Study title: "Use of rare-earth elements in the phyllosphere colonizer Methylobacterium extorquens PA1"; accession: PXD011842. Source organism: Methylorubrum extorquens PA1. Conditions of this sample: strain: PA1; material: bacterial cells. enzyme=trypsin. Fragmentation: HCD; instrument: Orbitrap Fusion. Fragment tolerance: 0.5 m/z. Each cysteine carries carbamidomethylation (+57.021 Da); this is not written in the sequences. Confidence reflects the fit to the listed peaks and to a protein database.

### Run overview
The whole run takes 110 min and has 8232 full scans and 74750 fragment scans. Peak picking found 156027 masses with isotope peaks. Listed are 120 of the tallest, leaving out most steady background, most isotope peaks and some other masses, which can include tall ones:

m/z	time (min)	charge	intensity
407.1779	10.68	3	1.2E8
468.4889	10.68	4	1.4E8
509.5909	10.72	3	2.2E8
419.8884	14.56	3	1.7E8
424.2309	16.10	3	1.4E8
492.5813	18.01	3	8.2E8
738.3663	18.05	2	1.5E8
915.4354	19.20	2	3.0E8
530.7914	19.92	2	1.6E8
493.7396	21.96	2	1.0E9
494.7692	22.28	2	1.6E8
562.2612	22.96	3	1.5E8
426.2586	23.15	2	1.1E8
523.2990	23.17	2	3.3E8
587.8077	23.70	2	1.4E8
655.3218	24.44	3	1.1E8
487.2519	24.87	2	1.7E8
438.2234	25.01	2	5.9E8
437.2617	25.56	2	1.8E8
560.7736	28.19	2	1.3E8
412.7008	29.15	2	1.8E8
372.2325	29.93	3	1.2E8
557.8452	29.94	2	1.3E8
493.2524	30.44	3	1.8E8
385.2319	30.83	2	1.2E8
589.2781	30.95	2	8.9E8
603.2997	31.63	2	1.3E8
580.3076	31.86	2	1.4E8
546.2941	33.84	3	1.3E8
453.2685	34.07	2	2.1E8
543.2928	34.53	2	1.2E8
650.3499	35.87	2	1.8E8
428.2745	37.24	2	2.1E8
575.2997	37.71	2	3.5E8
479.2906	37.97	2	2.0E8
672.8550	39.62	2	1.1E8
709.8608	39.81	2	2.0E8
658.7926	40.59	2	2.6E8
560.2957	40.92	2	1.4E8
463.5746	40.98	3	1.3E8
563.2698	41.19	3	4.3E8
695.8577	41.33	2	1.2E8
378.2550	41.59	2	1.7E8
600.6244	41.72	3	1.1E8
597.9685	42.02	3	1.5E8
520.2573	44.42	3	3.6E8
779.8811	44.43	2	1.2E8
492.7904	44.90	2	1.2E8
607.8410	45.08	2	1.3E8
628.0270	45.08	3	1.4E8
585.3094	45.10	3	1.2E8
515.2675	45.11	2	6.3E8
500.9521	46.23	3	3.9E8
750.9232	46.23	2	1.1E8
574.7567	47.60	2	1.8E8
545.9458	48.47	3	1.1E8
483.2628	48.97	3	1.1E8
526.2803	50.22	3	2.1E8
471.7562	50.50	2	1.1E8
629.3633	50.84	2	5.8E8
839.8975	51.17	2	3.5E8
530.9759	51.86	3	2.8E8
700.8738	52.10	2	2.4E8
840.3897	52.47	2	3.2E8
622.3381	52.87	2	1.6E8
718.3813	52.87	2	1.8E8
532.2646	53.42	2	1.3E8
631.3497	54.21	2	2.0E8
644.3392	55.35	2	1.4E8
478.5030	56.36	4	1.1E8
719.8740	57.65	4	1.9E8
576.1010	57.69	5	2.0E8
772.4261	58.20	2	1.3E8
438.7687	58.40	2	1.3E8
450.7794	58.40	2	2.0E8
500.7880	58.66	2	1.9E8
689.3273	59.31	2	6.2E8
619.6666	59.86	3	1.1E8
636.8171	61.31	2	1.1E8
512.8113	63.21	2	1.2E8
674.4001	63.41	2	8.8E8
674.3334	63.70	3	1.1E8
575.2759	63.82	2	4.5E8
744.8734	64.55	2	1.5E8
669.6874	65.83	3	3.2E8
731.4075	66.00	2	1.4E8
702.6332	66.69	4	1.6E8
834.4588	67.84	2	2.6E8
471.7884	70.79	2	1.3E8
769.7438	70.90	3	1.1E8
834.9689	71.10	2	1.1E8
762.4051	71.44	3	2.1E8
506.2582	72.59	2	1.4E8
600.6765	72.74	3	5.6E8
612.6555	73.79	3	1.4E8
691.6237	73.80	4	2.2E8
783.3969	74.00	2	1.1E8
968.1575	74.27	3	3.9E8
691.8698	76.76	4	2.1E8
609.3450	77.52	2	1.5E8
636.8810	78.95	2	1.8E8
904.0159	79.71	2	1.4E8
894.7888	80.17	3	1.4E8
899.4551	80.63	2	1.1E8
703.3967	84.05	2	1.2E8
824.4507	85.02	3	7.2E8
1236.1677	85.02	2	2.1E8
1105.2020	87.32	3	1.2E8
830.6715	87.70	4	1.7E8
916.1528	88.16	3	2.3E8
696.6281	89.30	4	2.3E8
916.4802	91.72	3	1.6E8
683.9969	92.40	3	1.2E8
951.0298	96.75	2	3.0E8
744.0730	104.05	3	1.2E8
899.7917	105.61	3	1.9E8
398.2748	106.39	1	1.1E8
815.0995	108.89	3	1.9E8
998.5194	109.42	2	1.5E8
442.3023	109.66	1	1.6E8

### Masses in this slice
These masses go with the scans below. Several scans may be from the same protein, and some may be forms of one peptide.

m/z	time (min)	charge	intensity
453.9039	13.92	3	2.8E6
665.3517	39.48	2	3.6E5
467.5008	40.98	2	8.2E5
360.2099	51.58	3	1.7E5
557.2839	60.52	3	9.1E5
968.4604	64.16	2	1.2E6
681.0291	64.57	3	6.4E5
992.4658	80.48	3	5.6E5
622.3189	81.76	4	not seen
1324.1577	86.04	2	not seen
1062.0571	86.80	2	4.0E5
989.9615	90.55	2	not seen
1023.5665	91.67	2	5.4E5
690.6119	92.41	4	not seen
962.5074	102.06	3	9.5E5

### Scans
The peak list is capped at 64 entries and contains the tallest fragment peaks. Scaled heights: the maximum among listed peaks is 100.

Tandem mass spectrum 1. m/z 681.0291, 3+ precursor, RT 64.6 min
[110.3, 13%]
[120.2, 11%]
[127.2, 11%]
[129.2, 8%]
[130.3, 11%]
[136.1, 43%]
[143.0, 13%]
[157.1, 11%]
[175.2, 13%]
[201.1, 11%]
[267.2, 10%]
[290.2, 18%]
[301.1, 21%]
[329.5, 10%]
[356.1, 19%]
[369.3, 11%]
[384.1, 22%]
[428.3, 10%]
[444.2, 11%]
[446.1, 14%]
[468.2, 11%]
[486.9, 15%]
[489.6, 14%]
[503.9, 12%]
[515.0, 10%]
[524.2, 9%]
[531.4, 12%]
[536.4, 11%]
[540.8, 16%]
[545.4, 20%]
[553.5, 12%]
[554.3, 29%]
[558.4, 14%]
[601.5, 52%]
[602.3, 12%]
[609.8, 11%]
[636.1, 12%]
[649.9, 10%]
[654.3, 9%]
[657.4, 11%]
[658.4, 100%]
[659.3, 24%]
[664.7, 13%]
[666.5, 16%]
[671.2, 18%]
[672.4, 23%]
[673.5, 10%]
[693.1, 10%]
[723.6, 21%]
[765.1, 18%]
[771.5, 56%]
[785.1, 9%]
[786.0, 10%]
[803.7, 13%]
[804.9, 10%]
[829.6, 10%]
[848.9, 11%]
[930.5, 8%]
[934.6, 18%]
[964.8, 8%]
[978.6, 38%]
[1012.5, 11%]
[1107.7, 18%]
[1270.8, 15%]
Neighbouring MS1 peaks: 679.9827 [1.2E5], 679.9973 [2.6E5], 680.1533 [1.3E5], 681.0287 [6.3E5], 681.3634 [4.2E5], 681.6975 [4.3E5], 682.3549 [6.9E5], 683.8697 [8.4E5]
Assignments: y6+ at 658.4, y7+ at 771.5, y5+ at 601.5, imm(Y) at 136.1, y6+ isotope at 659.3, b7+ at 723.6, y8+ at 934.6, y2+ at 290.2, b11+ at 1107.7, b6+ at 666.5, b12+ at 1270.8, y1+ at 175.2, b10++ at 503.9, b5+ at 553.5, y5+ isotope at 602.3, b12++ at 636.1, b5-NH3+ at 536.4
Peptide matches:
#1 SVRPLLGPDATYLGPVDDR (99%)
Protein: Glycosyltransferase family 4 protein (KEC54_00805, A0AAX3WLW5, Methylorubrum extorquens)

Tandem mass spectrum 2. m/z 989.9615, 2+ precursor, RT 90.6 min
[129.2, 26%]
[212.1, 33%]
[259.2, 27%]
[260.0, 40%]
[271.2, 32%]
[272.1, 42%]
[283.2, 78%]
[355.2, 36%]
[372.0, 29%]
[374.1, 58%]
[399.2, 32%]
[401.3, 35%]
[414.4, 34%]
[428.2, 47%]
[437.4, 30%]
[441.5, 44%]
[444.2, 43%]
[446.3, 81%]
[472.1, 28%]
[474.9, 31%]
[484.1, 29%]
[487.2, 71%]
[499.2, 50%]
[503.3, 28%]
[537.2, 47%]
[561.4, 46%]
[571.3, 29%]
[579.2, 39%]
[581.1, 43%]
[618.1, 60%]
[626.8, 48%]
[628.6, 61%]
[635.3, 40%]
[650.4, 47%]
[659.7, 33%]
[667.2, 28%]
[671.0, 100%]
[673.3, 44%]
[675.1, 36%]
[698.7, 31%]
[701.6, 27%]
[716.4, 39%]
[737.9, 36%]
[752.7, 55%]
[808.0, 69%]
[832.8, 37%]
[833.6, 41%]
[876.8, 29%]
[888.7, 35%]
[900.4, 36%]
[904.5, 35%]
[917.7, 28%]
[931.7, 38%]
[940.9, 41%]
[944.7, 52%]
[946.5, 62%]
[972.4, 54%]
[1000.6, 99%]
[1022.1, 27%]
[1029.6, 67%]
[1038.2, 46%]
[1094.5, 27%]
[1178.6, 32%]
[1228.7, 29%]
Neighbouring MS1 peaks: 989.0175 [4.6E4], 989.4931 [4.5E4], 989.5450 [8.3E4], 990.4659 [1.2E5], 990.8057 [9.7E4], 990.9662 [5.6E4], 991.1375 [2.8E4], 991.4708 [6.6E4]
Assignments: y5+ at 487.2, y11+ at 1029.6, b3+ at 374.1, y10+ at 972.4, b4+ at 537.2, b5+ at 650.4, y7+ at 673.3, y12++ at 579.2, y13+ at 1228.7
Peptide matches:
#1 [Carbamyl]-GICYLTAQGLDAADGPEGK (40%)
Protein: 3-methylmercaptopropionyl-CoA dehydrogenase (KEC54_23040, A0AAX3WFE2, Methylorubrum extorquens), if the peptide is right

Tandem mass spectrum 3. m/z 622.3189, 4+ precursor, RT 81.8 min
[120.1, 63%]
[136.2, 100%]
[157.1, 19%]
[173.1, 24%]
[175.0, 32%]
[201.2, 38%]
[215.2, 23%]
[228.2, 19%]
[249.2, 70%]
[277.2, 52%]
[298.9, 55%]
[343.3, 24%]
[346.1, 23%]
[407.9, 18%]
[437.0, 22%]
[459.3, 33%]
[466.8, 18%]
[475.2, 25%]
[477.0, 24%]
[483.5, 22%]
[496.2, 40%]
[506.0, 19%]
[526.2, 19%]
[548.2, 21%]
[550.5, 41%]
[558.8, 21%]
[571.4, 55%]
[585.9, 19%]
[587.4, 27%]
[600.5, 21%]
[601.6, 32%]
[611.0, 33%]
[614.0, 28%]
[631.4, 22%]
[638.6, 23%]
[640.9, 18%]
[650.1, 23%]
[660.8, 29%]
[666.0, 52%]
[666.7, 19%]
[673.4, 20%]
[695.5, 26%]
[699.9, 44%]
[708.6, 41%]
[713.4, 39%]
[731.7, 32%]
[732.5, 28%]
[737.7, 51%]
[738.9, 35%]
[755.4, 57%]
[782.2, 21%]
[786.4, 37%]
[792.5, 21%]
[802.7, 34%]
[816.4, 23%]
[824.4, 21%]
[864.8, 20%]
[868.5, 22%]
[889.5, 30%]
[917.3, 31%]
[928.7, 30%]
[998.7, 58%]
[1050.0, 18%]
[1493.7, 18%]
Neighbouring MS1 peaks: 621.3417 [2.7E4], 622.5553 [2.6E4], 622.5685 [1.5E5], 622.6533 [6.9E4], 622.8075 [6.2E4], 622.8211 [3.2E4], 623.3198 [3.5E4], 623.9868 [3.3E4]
Assignments: imm(Y) at 136.2, a2+ at 249.2, y17++ at 998.7, y13++ at 755.4, y5+ at 571.4, b2+ at 277.2, y17+++ at 666.0, y19+++ at 737.7, y18+++ at 699.9, y6+ at 708.6, y1+ at 175.0, y16++ at 917.3, b11++ at 638.6, y7+ at 868.5, y14++ at 824.4, y9++ at 548.2, y1-H2O+ at 157.1, y2-H2O+ at 228.2
Peptide matches:
#1 IYITYGEHDLADNICHLVLAR (99%)
Protein: 3-methylmercaptopropionyl-CoA dehydrogenase (KEC54_23040, A0AAX3WFE2, Methylorubrum extorquens)

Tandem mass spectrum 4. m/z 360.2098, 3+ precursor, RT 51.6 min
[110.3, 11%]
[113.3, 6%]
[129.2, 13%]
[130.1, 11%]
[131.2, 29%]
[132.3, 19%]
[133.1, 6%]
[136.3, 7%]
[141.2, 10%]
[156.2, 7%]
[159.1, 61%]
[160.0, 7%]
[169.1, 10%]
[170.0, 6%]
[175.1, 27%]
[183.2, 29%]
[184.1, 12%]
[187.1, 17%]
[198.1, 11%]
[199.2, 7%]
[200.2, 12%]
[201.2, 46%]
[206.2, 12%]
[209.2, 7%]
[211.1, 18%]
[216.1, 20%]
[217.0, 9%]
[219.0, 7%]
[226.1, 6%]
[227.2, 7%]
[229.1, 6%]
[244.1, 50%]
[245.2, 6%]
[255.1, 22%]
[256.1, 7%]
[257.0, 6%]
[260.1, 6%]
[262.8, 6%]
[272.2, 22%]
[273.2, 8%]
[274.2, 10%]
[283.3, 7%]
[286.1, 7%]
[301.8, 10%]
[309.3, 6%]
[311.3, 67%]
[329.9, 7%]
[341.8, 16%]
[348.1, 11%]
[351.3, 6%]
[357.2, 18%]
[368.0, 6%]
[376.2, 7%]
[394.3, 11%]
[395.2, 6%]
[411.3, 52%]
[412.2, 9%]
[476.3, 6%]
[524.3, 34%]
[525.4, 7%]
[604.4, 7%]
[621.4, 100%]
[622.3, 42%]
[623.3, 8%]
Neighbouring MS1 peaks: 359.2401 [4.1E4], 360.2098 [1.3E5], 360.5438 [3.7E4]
Assignments: y5+ at 621.4, y5++ at 311.3, y3+ at 411.3, y5+ isotope at 622.3, y4+ at 524.3, a2+ at 131.2, y1+ at 175.1, y3++ at 206.2, b7-H2O++ or y3-NH3+ at 394.3, y2+ at 274.2, y3+ isotope at 412.2, y4+ isotope at 525.4, y4++ at 262.8
Peptide matches:
#1 TGWLPLHVR (95%)
Protein: GNAT family N-acetyltransferase (BK022_21580, A0A1S1P1D9, Methylorubrum extorquens)

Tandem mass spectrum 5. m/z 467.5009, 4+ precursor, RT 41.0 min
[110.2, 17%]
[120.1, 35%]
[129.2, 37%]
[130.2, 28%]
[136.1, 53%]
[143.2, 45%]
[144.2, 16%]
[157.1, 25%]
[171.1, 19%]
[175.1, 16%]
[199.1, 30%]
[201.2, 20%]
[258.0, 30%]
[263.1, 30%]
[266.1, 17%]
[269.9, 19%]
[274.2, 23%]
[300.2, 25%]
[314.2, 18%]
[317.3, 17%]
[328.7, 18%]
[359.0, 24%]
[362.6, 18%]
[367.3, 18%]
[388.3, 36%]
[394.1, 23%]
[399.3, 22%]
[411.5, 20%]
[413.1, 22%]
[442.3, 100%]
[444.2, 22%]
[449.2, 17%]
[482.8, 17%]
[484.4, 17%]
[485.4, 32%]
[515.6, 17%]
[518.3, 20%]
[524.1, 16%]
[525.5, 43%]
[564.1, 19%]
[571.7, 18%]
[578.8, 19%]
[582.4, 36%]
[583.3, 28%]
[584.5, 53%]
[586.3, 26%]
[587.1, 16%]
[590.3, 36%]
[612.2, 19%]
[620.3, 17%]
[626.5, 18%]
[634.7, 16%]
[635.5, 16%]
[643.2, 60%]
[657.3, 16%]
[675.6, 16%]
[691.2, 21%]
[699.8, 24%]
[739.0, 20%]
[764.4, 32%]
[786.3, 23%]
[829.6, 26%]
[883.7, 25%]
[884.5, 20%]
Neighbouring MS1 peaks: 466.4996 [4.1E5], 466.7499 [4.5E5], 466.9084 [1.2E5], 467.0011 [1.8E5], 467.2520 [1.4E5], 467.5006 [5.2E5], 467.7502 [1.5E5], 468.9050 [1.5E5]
Assignments: none made
Peptide matches: unidentified

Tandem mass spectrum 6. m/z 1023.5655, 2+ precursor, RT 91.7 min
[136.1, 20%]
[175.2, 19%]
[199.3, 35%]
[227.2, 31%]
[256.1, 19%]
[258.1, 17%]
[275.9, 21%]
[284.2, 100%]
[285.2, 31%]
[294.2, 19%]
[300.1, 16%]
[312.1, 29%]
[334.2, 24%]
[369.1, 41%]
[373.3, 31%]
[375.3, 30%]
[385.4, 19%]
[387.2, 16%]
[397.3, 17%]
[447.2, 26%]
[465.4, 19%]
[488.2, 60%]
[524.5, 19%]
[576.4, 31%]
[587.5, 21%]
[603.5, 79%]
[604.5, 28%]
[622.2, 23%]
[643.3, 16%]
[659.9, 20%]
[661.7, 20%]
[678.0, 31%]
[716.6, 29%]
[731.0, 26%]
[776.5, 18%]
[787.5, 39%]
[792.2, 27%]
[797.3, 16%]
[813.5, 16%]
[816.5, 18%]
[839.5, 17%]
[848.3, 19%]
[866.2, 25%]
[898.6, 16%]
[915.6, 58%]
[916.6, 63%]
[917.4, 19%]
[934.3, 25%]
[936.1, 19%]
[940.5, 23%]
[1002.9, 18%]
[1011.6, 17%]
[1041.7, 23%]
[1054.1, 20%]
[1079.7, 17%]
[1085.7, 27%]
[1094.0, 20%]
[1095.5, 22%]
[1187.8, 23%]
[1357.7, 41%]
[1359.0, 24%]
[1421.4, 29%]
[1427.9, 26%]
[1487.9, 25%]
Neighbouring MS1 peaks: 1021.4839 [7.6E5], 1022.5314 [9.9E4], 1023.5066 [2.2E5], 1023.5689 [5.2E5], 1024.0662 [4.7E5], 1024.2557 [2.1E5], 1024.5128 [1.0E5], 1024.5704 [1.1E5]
Assignments: b3+ at 284.2, y5+ at 603.5, y4+ at 488.2, y8+ at 915.6, y13+ at 1357.7, y7+ at 787.5, a2+ at 199.3, b2+ at 227.2, y3+ at 375.3, y6+ at 716.6, y5+ isotope at 604.5, y10+ at 1085.7, imm(Y) at 136.1, y1+ at 175.2, a3+ at 256.1, y9-NH3+ at 1011.6, b4+ at 397.3, y8-NH3+ at 898.6
Peptide matches:
#1 ILGIYEGTNGIQAIDLVTR (99%)
Protein: 3-methylmercaptopropionyl-CoA dehydrogenase (KEC54_23040, A0AAX3WFE2, Methylorubrum extorquens)

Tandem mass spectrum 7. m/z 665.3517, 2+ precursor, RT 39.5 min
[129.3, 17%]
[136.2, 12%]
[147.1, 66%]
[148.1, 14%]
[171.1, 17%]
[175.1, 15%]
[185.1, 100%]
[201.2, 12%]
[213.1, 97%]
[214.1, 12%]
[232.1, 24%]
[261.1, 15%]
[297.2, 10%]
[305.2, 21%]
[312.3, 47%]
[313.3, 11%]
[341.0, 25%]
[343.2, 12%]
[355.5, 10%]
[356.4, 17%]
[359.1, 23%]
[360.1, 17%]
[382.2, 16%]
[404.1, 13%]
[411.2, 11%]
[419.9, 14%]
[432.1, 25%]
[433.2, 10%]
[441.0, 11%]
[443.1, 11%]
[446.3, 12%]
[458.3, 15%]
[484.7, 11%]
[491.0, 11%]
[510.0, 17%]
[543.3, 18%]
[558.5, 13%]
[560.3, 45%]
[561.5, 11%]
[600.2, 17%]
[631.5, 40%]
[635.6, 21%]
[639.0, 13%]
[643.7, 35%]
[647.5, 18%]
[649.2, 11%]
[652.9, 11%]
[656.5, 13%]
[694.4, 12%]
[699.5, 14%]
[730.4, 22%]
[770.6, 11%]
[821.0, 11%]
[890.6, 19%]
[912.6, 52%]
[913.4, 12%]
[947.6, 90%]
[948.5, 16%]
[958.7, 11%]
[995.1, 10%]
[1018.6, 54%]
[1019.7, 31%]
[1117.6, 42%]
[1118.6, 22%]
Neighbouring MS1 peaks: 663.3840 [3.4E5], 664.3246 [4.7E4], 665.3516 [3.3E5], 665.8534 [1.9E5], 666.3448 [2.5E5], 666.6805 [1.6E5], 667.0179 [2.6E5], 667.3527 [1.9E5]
Assignments: a2+ at 185.1, b2+ at 213.1, y9+ at 947.6, y10+ at 1018.6, b3+ at 312.3, y5+ at 560.3, y11+ at 1117.6, y6+ at 631.5, y10+ isotope at 1019.7, y4+ at 432.1, y2+ at 232.1, y7+ at 730.4, y11+ isotope at 1118.6, y8+ at 890.6, y5-NH3+ at 543.3, y10++ at 510.0, b6+ or y12-H2O++ at 600.2, y9+ isotope at 948.5, y1+ at 175.1, b7+ at 699.5, precursor-H2O++ at 656.5, y3-H2O+ at 343.2, y5+ isotope at 561.5, b8+ at 770.6
Peptide matches:
#1 IVVAGCVAQAEGR (99%)
Protein: tRNA-2-methylthio-N(6)-dimethylallyladenosine synthase (miaB, A9VYZ9, Methylorubrum extorquens)

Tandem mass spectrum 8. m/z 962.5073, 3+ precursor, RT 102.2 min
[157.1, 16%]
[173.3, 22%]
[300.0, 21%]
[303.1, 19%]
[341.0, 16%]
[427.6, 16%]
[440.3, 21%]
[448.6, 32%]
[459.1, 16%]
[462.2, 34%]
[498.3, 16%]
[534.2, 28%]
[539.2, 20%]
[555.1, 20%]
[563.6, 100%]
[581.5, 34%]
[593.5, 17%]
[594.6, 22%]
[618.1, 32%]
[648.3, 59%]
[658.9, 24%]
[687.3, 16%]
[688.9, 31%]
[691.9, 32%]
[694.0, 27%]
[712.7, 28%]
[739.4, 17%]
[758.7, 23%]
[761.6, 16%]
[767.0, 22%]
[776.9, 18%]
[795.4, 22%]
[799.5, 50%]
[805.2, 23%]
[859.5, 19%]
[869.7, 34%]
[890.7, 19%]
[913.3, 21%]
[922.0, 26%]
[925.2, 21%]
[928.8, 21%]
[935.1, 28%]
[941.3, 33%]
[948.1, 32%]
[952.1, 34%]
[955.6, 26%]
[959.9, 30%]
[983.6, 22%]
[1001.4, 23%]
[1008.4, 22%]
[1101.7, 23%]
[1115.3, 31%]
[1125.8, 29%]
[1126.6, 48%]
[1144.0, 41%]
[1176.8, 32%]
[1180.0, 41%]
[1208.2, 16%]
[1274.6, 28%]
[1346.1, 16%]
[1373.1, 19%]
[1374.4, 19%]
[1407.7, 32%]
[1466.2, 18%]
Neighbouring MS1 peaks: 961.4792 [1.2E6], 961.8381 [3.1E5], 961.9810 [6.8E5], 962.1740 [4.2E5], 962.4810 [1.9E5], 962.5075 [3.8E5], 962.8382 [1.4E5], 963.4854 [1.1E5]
Assignments: none made
Peptide matches: unassigned

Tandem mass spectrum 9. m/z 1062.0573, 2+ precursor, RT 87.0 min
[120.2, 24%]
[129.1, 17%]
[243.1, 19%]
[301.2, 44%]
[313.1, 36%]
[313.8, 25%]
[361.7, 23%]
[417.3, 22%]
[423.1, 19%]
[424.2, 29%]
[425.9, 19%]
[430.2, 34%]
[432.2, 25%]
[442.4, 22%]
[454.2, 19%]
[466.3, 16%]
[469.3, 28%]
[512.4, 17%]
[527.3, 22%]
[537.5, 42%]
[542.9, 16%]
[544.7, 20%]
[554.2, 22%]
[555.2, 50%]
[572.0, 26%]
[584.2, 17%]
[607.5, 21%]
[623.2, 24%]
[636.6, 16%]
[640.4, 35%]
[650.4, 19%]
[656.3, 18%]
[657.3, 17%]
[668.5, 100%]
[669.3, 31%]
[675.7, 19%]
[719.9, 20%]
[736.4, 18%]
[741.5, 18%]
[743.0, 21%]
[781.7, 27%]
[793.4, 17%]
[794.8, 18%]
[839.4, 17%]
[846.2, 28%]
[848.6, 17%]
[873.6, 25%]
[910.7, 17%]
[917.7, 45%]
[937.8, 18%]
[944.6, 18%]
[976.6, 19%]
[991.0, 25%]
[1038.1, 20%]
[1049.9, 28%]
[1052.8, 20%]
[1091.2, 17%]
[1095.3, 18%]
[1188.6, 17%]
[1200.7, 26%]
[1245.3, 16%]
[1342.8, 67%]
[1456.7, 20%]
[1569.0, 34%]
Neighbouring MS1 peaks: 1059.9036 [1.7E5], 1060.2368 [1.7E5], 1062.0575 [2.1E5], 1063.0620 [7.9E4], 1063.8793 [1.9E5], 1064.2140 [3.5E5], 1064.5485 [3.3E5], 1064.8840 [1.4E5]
Assignments: b7+ at 668.5, y13+ at 1342.8, b6+ at 555.2, y3+ at 301.2, b6-H2O+ at 537.5, b4+ at 313.1, a7+ at 640.4, y15+ at 1569.0, b7+ isotope at 669.3, b5-H2O+ at 424.2, b8+ at 781.7, y9+ at 873.6, y4+ at 432.2, b5+ at 442.4, a6+ or y5-H2O+ at 527.3, b7-H2O+ at 650.4, b2+ at 129.1
Peptide matches:
#1 AGLAELIIPENEPGSSIMPGK (99%)
Protein: Fumarate hydratase class II (fumC, A0AAX3WJ48, Methylorubrum extorquens)

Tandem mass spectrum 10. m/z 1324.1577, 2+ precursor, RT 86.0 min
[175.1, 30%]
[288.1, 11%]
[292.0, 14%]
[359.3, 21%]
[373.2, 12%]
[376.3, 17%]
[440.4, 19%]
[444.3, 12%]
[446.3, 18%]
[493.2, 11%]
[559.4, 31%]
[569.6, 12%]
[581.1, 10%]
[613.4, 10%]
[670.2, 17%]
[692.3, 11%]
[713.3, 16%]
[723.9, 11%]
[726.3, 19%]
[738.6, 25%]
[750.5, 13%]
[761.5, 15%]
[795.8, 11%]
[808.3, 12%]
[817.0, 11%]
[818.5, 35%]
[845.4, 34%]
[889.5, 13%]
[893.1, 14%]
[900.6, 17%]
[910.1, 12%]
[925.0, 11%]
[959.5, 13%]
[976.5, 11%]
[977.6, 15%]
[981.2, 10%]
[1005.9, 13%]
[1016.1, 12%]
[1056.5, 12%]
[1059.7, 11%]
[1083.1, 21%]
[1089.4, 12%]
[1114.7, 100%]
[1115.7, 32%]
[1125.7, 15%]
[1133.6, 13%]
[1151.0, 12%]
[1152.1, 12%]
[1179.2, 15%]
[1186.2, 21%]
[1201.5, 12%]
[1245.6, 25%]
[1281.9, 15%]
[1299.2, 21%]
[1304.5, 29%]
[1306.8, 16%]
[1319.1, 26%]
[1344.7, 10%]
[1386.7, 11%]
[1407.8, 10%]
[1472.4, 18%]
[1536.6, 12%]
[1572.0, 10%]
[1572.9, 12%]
Assignments: y11+ at 1114.7, y8+ at 818.5, y11+ isotope at 1115.7, y5+ at 559.4, y1+ at 175.1, y3+ at 359.3, y4+ at 446.3, y7+ at 761.5, y9+ at 889.5, b13-H2O+ at 1386.7, y13+ at 1344.7
Peptide matches:
#1 LVSGEWTATMNLTEPQAGSDLSALR (90%)
Protein: 3-methylmercaptopropionyl-CoA dehydrogenase (KEC54_23040, A0AAX3WFE2, Methylorubrum extorquens)

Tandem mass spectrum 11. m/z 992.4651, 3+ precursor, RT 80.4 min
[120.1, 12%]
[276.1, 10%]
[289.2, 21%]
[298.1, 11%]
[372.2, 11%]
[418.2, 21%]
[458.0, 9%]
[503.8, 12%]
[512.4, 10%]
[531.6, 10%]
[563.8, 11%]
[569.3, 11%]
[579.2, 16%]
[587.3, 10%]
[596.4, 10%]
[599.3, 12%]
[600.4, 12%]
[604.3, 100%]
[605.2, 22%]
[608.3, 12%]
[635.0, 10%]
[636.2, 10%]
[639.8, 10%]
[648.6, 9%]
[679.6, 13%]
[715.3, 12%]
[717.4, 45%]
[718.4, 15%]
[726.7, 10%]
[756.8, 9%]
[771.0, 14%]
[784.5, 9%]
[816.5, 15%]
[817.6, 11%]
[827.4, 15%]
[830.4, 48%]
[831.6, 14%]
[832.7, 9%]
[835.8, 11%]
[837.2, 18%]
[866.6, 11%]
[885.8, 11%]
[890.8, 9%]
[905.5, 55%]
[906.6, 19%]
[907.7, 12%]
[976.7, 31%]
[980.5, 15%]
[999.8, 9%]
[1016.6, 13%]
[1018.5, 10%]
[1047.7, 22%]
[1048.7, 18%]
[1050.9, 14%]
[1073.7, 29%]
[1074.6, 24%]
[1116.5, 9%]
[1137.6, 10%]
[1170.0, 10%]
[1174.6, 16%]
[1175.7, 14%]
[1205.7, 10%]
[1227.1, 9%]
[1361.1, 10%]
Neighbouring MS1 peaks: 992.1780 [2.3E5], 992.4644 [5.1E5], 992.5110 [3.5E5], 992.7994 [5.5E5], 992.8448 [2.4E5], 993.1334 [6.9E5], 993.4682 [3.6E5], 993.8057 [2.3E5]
Assignments: y5+ at 604.3, y7+ at 830.4, y6+ at 717.4, y19++ at 976.7, b22++ or y9+ at 1073.7, y5+ isotope at 605.2, y3+ at 418.2, y2+ at 289.2, y10+ at 1174.6, y6+ isotope at 718.4, b21++ at 980.5, y10+ isotope at 1175.7, y7+ isotope at 831.6, y8+ at 1016.6, imm(F) at 120.1, y5-NH3+ at 587.3, b11-H2O+ at 1137.6
Peptide matches:
#1 LGIHASPTCSMAFGDAGGATGWLIGEENR (90%)
Protein: 3-methylmercaptopropionyl-CoA dehydrogenase (KEC54_23040, A0AAX3WFE2, Methylorubrum extorquens)

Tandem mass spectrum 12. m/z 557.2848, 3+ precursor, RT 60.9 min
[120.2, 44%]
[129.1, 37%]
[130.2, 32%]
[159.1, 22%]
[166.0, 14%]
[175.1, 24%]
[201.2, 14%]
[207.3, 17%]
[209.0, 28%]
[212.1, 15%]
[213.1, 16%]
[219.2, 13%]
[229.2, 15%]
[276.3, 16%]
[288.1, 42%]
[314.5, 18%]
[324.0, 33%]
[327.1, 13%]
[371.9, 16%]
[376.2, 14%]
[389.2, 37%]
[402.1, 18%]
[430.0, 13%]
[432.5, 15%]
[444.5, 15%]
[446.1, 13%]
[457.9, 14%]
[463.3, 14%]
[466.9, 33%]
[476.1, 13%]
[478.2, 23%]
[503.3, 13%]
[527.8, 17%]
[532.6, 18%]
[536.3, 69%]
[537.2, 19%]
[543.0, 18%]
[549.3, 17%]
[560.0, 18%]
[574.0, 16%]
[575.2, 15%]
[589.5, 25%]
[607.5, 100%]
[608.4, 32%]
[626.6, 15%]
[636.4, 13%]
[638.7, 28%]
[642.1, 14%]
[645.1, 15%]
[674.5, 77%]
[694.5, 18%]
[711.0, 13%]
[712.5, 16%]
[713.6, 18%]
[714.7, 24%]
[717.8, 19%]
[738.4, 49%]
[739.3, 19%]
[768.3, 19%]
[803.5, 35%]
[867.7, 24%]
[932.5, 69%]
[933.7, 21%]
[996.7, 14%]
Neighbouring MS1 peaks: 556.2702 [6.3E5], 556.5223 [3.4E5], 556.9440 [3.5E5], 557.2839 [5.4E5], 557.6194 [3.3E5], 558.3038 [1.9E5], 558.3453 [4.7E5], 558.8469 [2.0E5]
Assignments: y5+ at 607.5, b6+ at 674.5, y4+ at 536.3, b8+ at 932.5, y6+ at 738.4, imm(F) at 120.2, y2+ at 288.1, y3+ at 389.2, b7+ at 803.5, b8++ at 466.9, y5+ isotope at 608.4, y5-H2O+ at 589.5, y7+ at 867.7, y1+ at 175.1, b4+ at 478.2, b8+ isotope at 933.7, y4+ isotope at 537.2, y6+ isotope at 739.3, b9++ at 532.6, b8-H2O++ at 457.9
Peptide matches:
#1 SYRAPVEEMAFTLR (99%)
Protein: 3-methylmercaptopropionyl-CoA dehydrogenase (KEC54_23040, A0AAX3WFE2, Methylorubrum extorquens)

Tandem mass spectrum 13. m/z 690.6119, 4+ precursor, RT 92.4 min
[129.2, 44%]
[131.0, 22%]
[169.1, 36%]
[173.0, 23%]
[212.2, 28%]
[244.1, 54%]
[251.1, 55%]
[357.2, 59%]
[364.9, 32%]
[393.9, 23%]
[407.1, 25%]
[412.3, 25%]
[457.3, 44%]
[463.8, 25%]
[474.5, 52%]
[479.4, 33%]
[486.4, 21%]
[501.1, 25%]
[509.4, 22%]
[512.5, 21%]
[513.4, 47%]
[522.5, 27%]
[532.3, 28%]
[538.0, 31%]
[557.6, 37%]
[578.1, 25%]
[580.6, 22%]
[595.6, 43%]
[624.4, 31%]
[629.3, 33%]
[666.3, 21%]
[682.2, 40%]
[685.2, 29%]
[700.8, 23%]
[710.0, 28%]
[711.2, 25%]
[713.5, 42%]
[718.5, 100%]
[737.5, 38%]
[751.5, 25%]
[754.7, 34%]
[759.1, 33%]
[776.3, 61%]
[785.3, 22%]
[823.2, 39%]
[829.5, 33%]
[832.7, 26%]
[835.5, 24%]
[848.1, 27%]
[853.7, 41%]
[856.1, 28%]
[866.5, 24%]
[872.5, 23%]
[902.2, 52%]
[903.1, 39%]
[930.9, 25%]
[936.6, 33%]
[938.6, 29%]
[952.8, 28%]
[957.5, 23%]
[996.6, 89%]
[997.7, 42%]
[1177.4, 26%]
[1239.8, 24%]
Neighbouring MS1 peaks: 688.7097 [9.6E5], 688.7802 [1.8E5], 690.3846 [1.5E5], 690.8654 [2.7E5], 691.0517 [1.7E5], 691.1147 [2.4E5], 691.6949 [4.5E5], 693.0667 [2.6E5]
Assignments: y3+ at 357.2, y2+ at 244.1, y17++ at 902.2, y13+++ at 474.5, y1-H2O+ at 129.2, y16++ at 853.7, y7+ at 737.5, y9+ at 936.6, b9++ at 479.4, y18++ at 952.8, b2-H2O+ at 212.2, b16++ at 856.1, b9+ at 957.5, b7+ at 785.3, y6+ at 666.3
Peptide matches:
#1 KTPSGQWATPATLLEELAQAGHDLPK (90%)

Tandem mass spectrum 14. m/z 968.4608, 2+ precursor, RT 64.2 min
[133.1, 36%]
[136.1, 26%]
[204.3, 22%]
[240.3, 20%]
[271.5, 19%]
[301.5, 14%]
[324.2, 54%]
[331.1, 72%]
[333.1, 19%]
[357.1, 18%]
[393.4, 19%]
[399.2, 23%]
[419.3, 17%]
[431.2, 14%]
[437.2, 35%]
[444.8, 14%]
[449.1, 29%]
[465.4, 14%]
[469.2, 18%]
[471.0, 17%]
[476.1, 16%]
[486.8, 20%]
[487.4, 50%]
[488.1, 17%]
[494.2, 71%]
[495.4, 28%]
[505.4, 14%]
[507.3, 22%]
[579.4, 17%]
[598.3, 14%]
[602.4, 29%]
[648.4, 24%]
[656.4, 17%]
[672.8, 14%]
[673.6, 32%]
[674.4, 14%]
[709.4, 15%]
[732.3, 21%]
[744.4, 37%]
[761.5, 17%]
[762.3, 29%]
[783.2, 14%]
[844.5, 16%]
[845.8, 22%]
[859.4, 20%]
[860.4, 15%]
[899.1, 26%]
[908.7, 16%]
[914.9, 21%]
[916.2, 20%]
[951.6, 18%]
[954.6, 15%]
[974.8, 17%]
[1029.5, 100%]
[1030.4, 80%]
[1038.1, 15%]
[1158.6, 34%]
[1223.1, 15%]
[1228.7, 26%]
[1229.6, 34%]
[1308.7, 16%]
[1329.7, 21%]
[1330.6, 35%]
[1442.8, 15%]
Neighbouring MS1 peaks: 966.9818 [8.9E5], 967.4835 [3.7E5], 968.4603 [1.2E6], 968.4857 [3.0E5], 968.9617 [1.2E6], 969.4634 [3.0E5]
Assignments: y11+ at 1029.5, y11+ isotope at 1030.4, b3+ at 331.1, b4+ at 494.2, y5+ at 487.4, y8+ at 744.4, y7+ at 673.6, y6+ at 602.4, b4+ isotope at 495.4, y13+ at 1228.7, imm(Y) at 136.1, y2+ at 204.3, y14+ at 1329.7, y9+ at 859.4, y10++ at 486.8, y3+ at 333.1, a5+ or y12++ at 579.4, y7-NH3+ or y14-H2O++ at 656.4, b7-H2O+ at 761.5, b4-H2O+ at 476.1, y15+ at 1442.8, y10-H2O+ at 954.6, y7+ isotope at 674.4
Peptide matches:
#1 GICYLTAQGLDAADGPEGK (99%)
Protein: 3-methylmercaptopropionyl-CoA dehydrogenase (KEC54_23040, A0AAX3WFE2, Methylorubrum extorquens)

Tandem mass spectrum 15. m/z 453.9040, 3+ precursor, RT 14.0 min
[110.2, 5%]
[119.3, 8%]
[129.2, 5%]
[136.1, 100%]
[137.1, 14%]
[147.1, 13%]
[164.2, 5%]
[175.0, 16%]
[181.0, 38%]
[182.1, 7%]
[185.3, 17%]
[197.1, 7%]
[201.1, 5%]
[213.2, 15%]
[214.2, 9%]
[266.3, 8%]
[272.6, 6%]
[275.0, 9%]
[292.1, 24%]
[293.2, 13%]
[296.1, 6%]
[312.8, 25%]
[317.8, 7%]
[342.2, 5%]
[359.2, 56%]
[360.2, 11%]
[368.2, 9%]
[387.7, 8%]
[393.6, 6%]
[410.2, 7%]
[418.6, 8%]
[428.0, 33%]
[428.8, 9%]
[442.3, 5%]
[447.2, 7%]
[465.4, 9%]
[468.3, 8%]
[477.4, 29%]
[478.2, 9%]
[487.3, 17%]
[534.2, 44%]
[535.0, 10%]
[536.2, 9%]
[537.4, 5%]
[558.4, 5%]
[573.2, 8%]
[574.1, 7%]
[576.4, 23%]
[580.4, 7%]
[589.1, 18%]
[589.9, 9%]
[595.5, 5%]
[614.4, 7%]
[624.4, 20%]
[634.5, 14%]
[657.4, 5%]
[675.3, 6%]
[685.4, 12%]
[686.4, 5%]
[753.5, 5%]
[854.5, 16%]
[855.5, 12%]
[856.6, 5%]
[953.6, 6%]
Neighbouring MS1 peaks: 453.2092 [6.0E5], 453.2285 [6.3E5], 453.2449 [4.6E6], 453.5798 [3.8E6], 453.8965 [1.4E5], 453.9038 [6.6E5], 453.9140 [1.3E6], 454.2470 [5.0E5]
Assignments: none made
Peptide matches: not identified

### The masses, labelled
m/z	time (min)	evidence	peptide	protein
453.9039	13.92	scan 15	not assigned	-
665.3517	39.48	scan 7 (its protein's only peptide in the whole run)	IVVAGCVAQAEGR	miaB (rests on one peptide)
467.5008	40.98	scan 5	not assigned	-
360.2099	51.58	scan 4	TGWLPLHVR	GNAT family N-acetyltransferase (A0A1S1P1D9)
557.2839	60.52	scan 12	SYRAPVEEMAFTLR	3-methylmercaptopropionyl-CoA dehydrogenase (A0AAX3WFE2)
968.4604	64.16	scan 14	GICYLTAQGLDAADGPEGK	3-methylmercaptopropionyl-CoA dehydrogenase (A0AAX3WFE2)
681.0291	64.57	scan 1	SVRPLLGPDATYLGPVDDR	Glycosyltransferase family 4 protein (A0AAX3WLW5)
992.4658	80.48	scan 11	LGIHASPTCSMAFGDAGGATGWLIGEENR	3-methylmercaptopropionyl-CoA dehydrogenase (A0AAX3WFE2)
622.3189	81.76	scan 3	IYITYGEHDLADNICHLVLAR	3-methylmercaptopropionyl-CoA dehydrogenase (A0AAX3WFE2)
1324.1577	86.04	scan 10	LVSGEWTATMNLTEPQAGSDLSALR	3-methylmercaptopropionyl-CoA dehydrogenase (A0AAX3WFE2)
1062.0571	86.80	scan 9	AGLAELIIPENEPGSSIMPGK	fumC
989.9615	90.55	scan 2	[Carbamyl]-GICYLTAQGLDAADGPEGK (only a guess)	3-methylmercaptopropionyl-CoA dehydrogenase (A0AAX3WFE2), if the peptide is right
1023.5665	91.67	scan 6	ILGIYEGTNGIQAIDLVTR	3-methylmercaptopropionyl-CoA dehydrogenase (A0AAX3WFE2)
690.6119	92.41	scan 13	KTPSGQWATPATLLEELAQAGHDLPK	-
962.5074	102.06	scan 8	not assigned	-

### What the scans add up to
- Scans 3, 6, 10, 11, 12 and 14: 6 peptides of 3-methylmercaptopropionyl-CoA dehydrogenase (KEC54_23040, A0AAX3WFE2, Methylorubrum extorquens). These scans cover residues 2-15, 151-175, 193-213, 250-278, 353-371 and 423-441 of its 587 residues. Scan 2 may belong here too.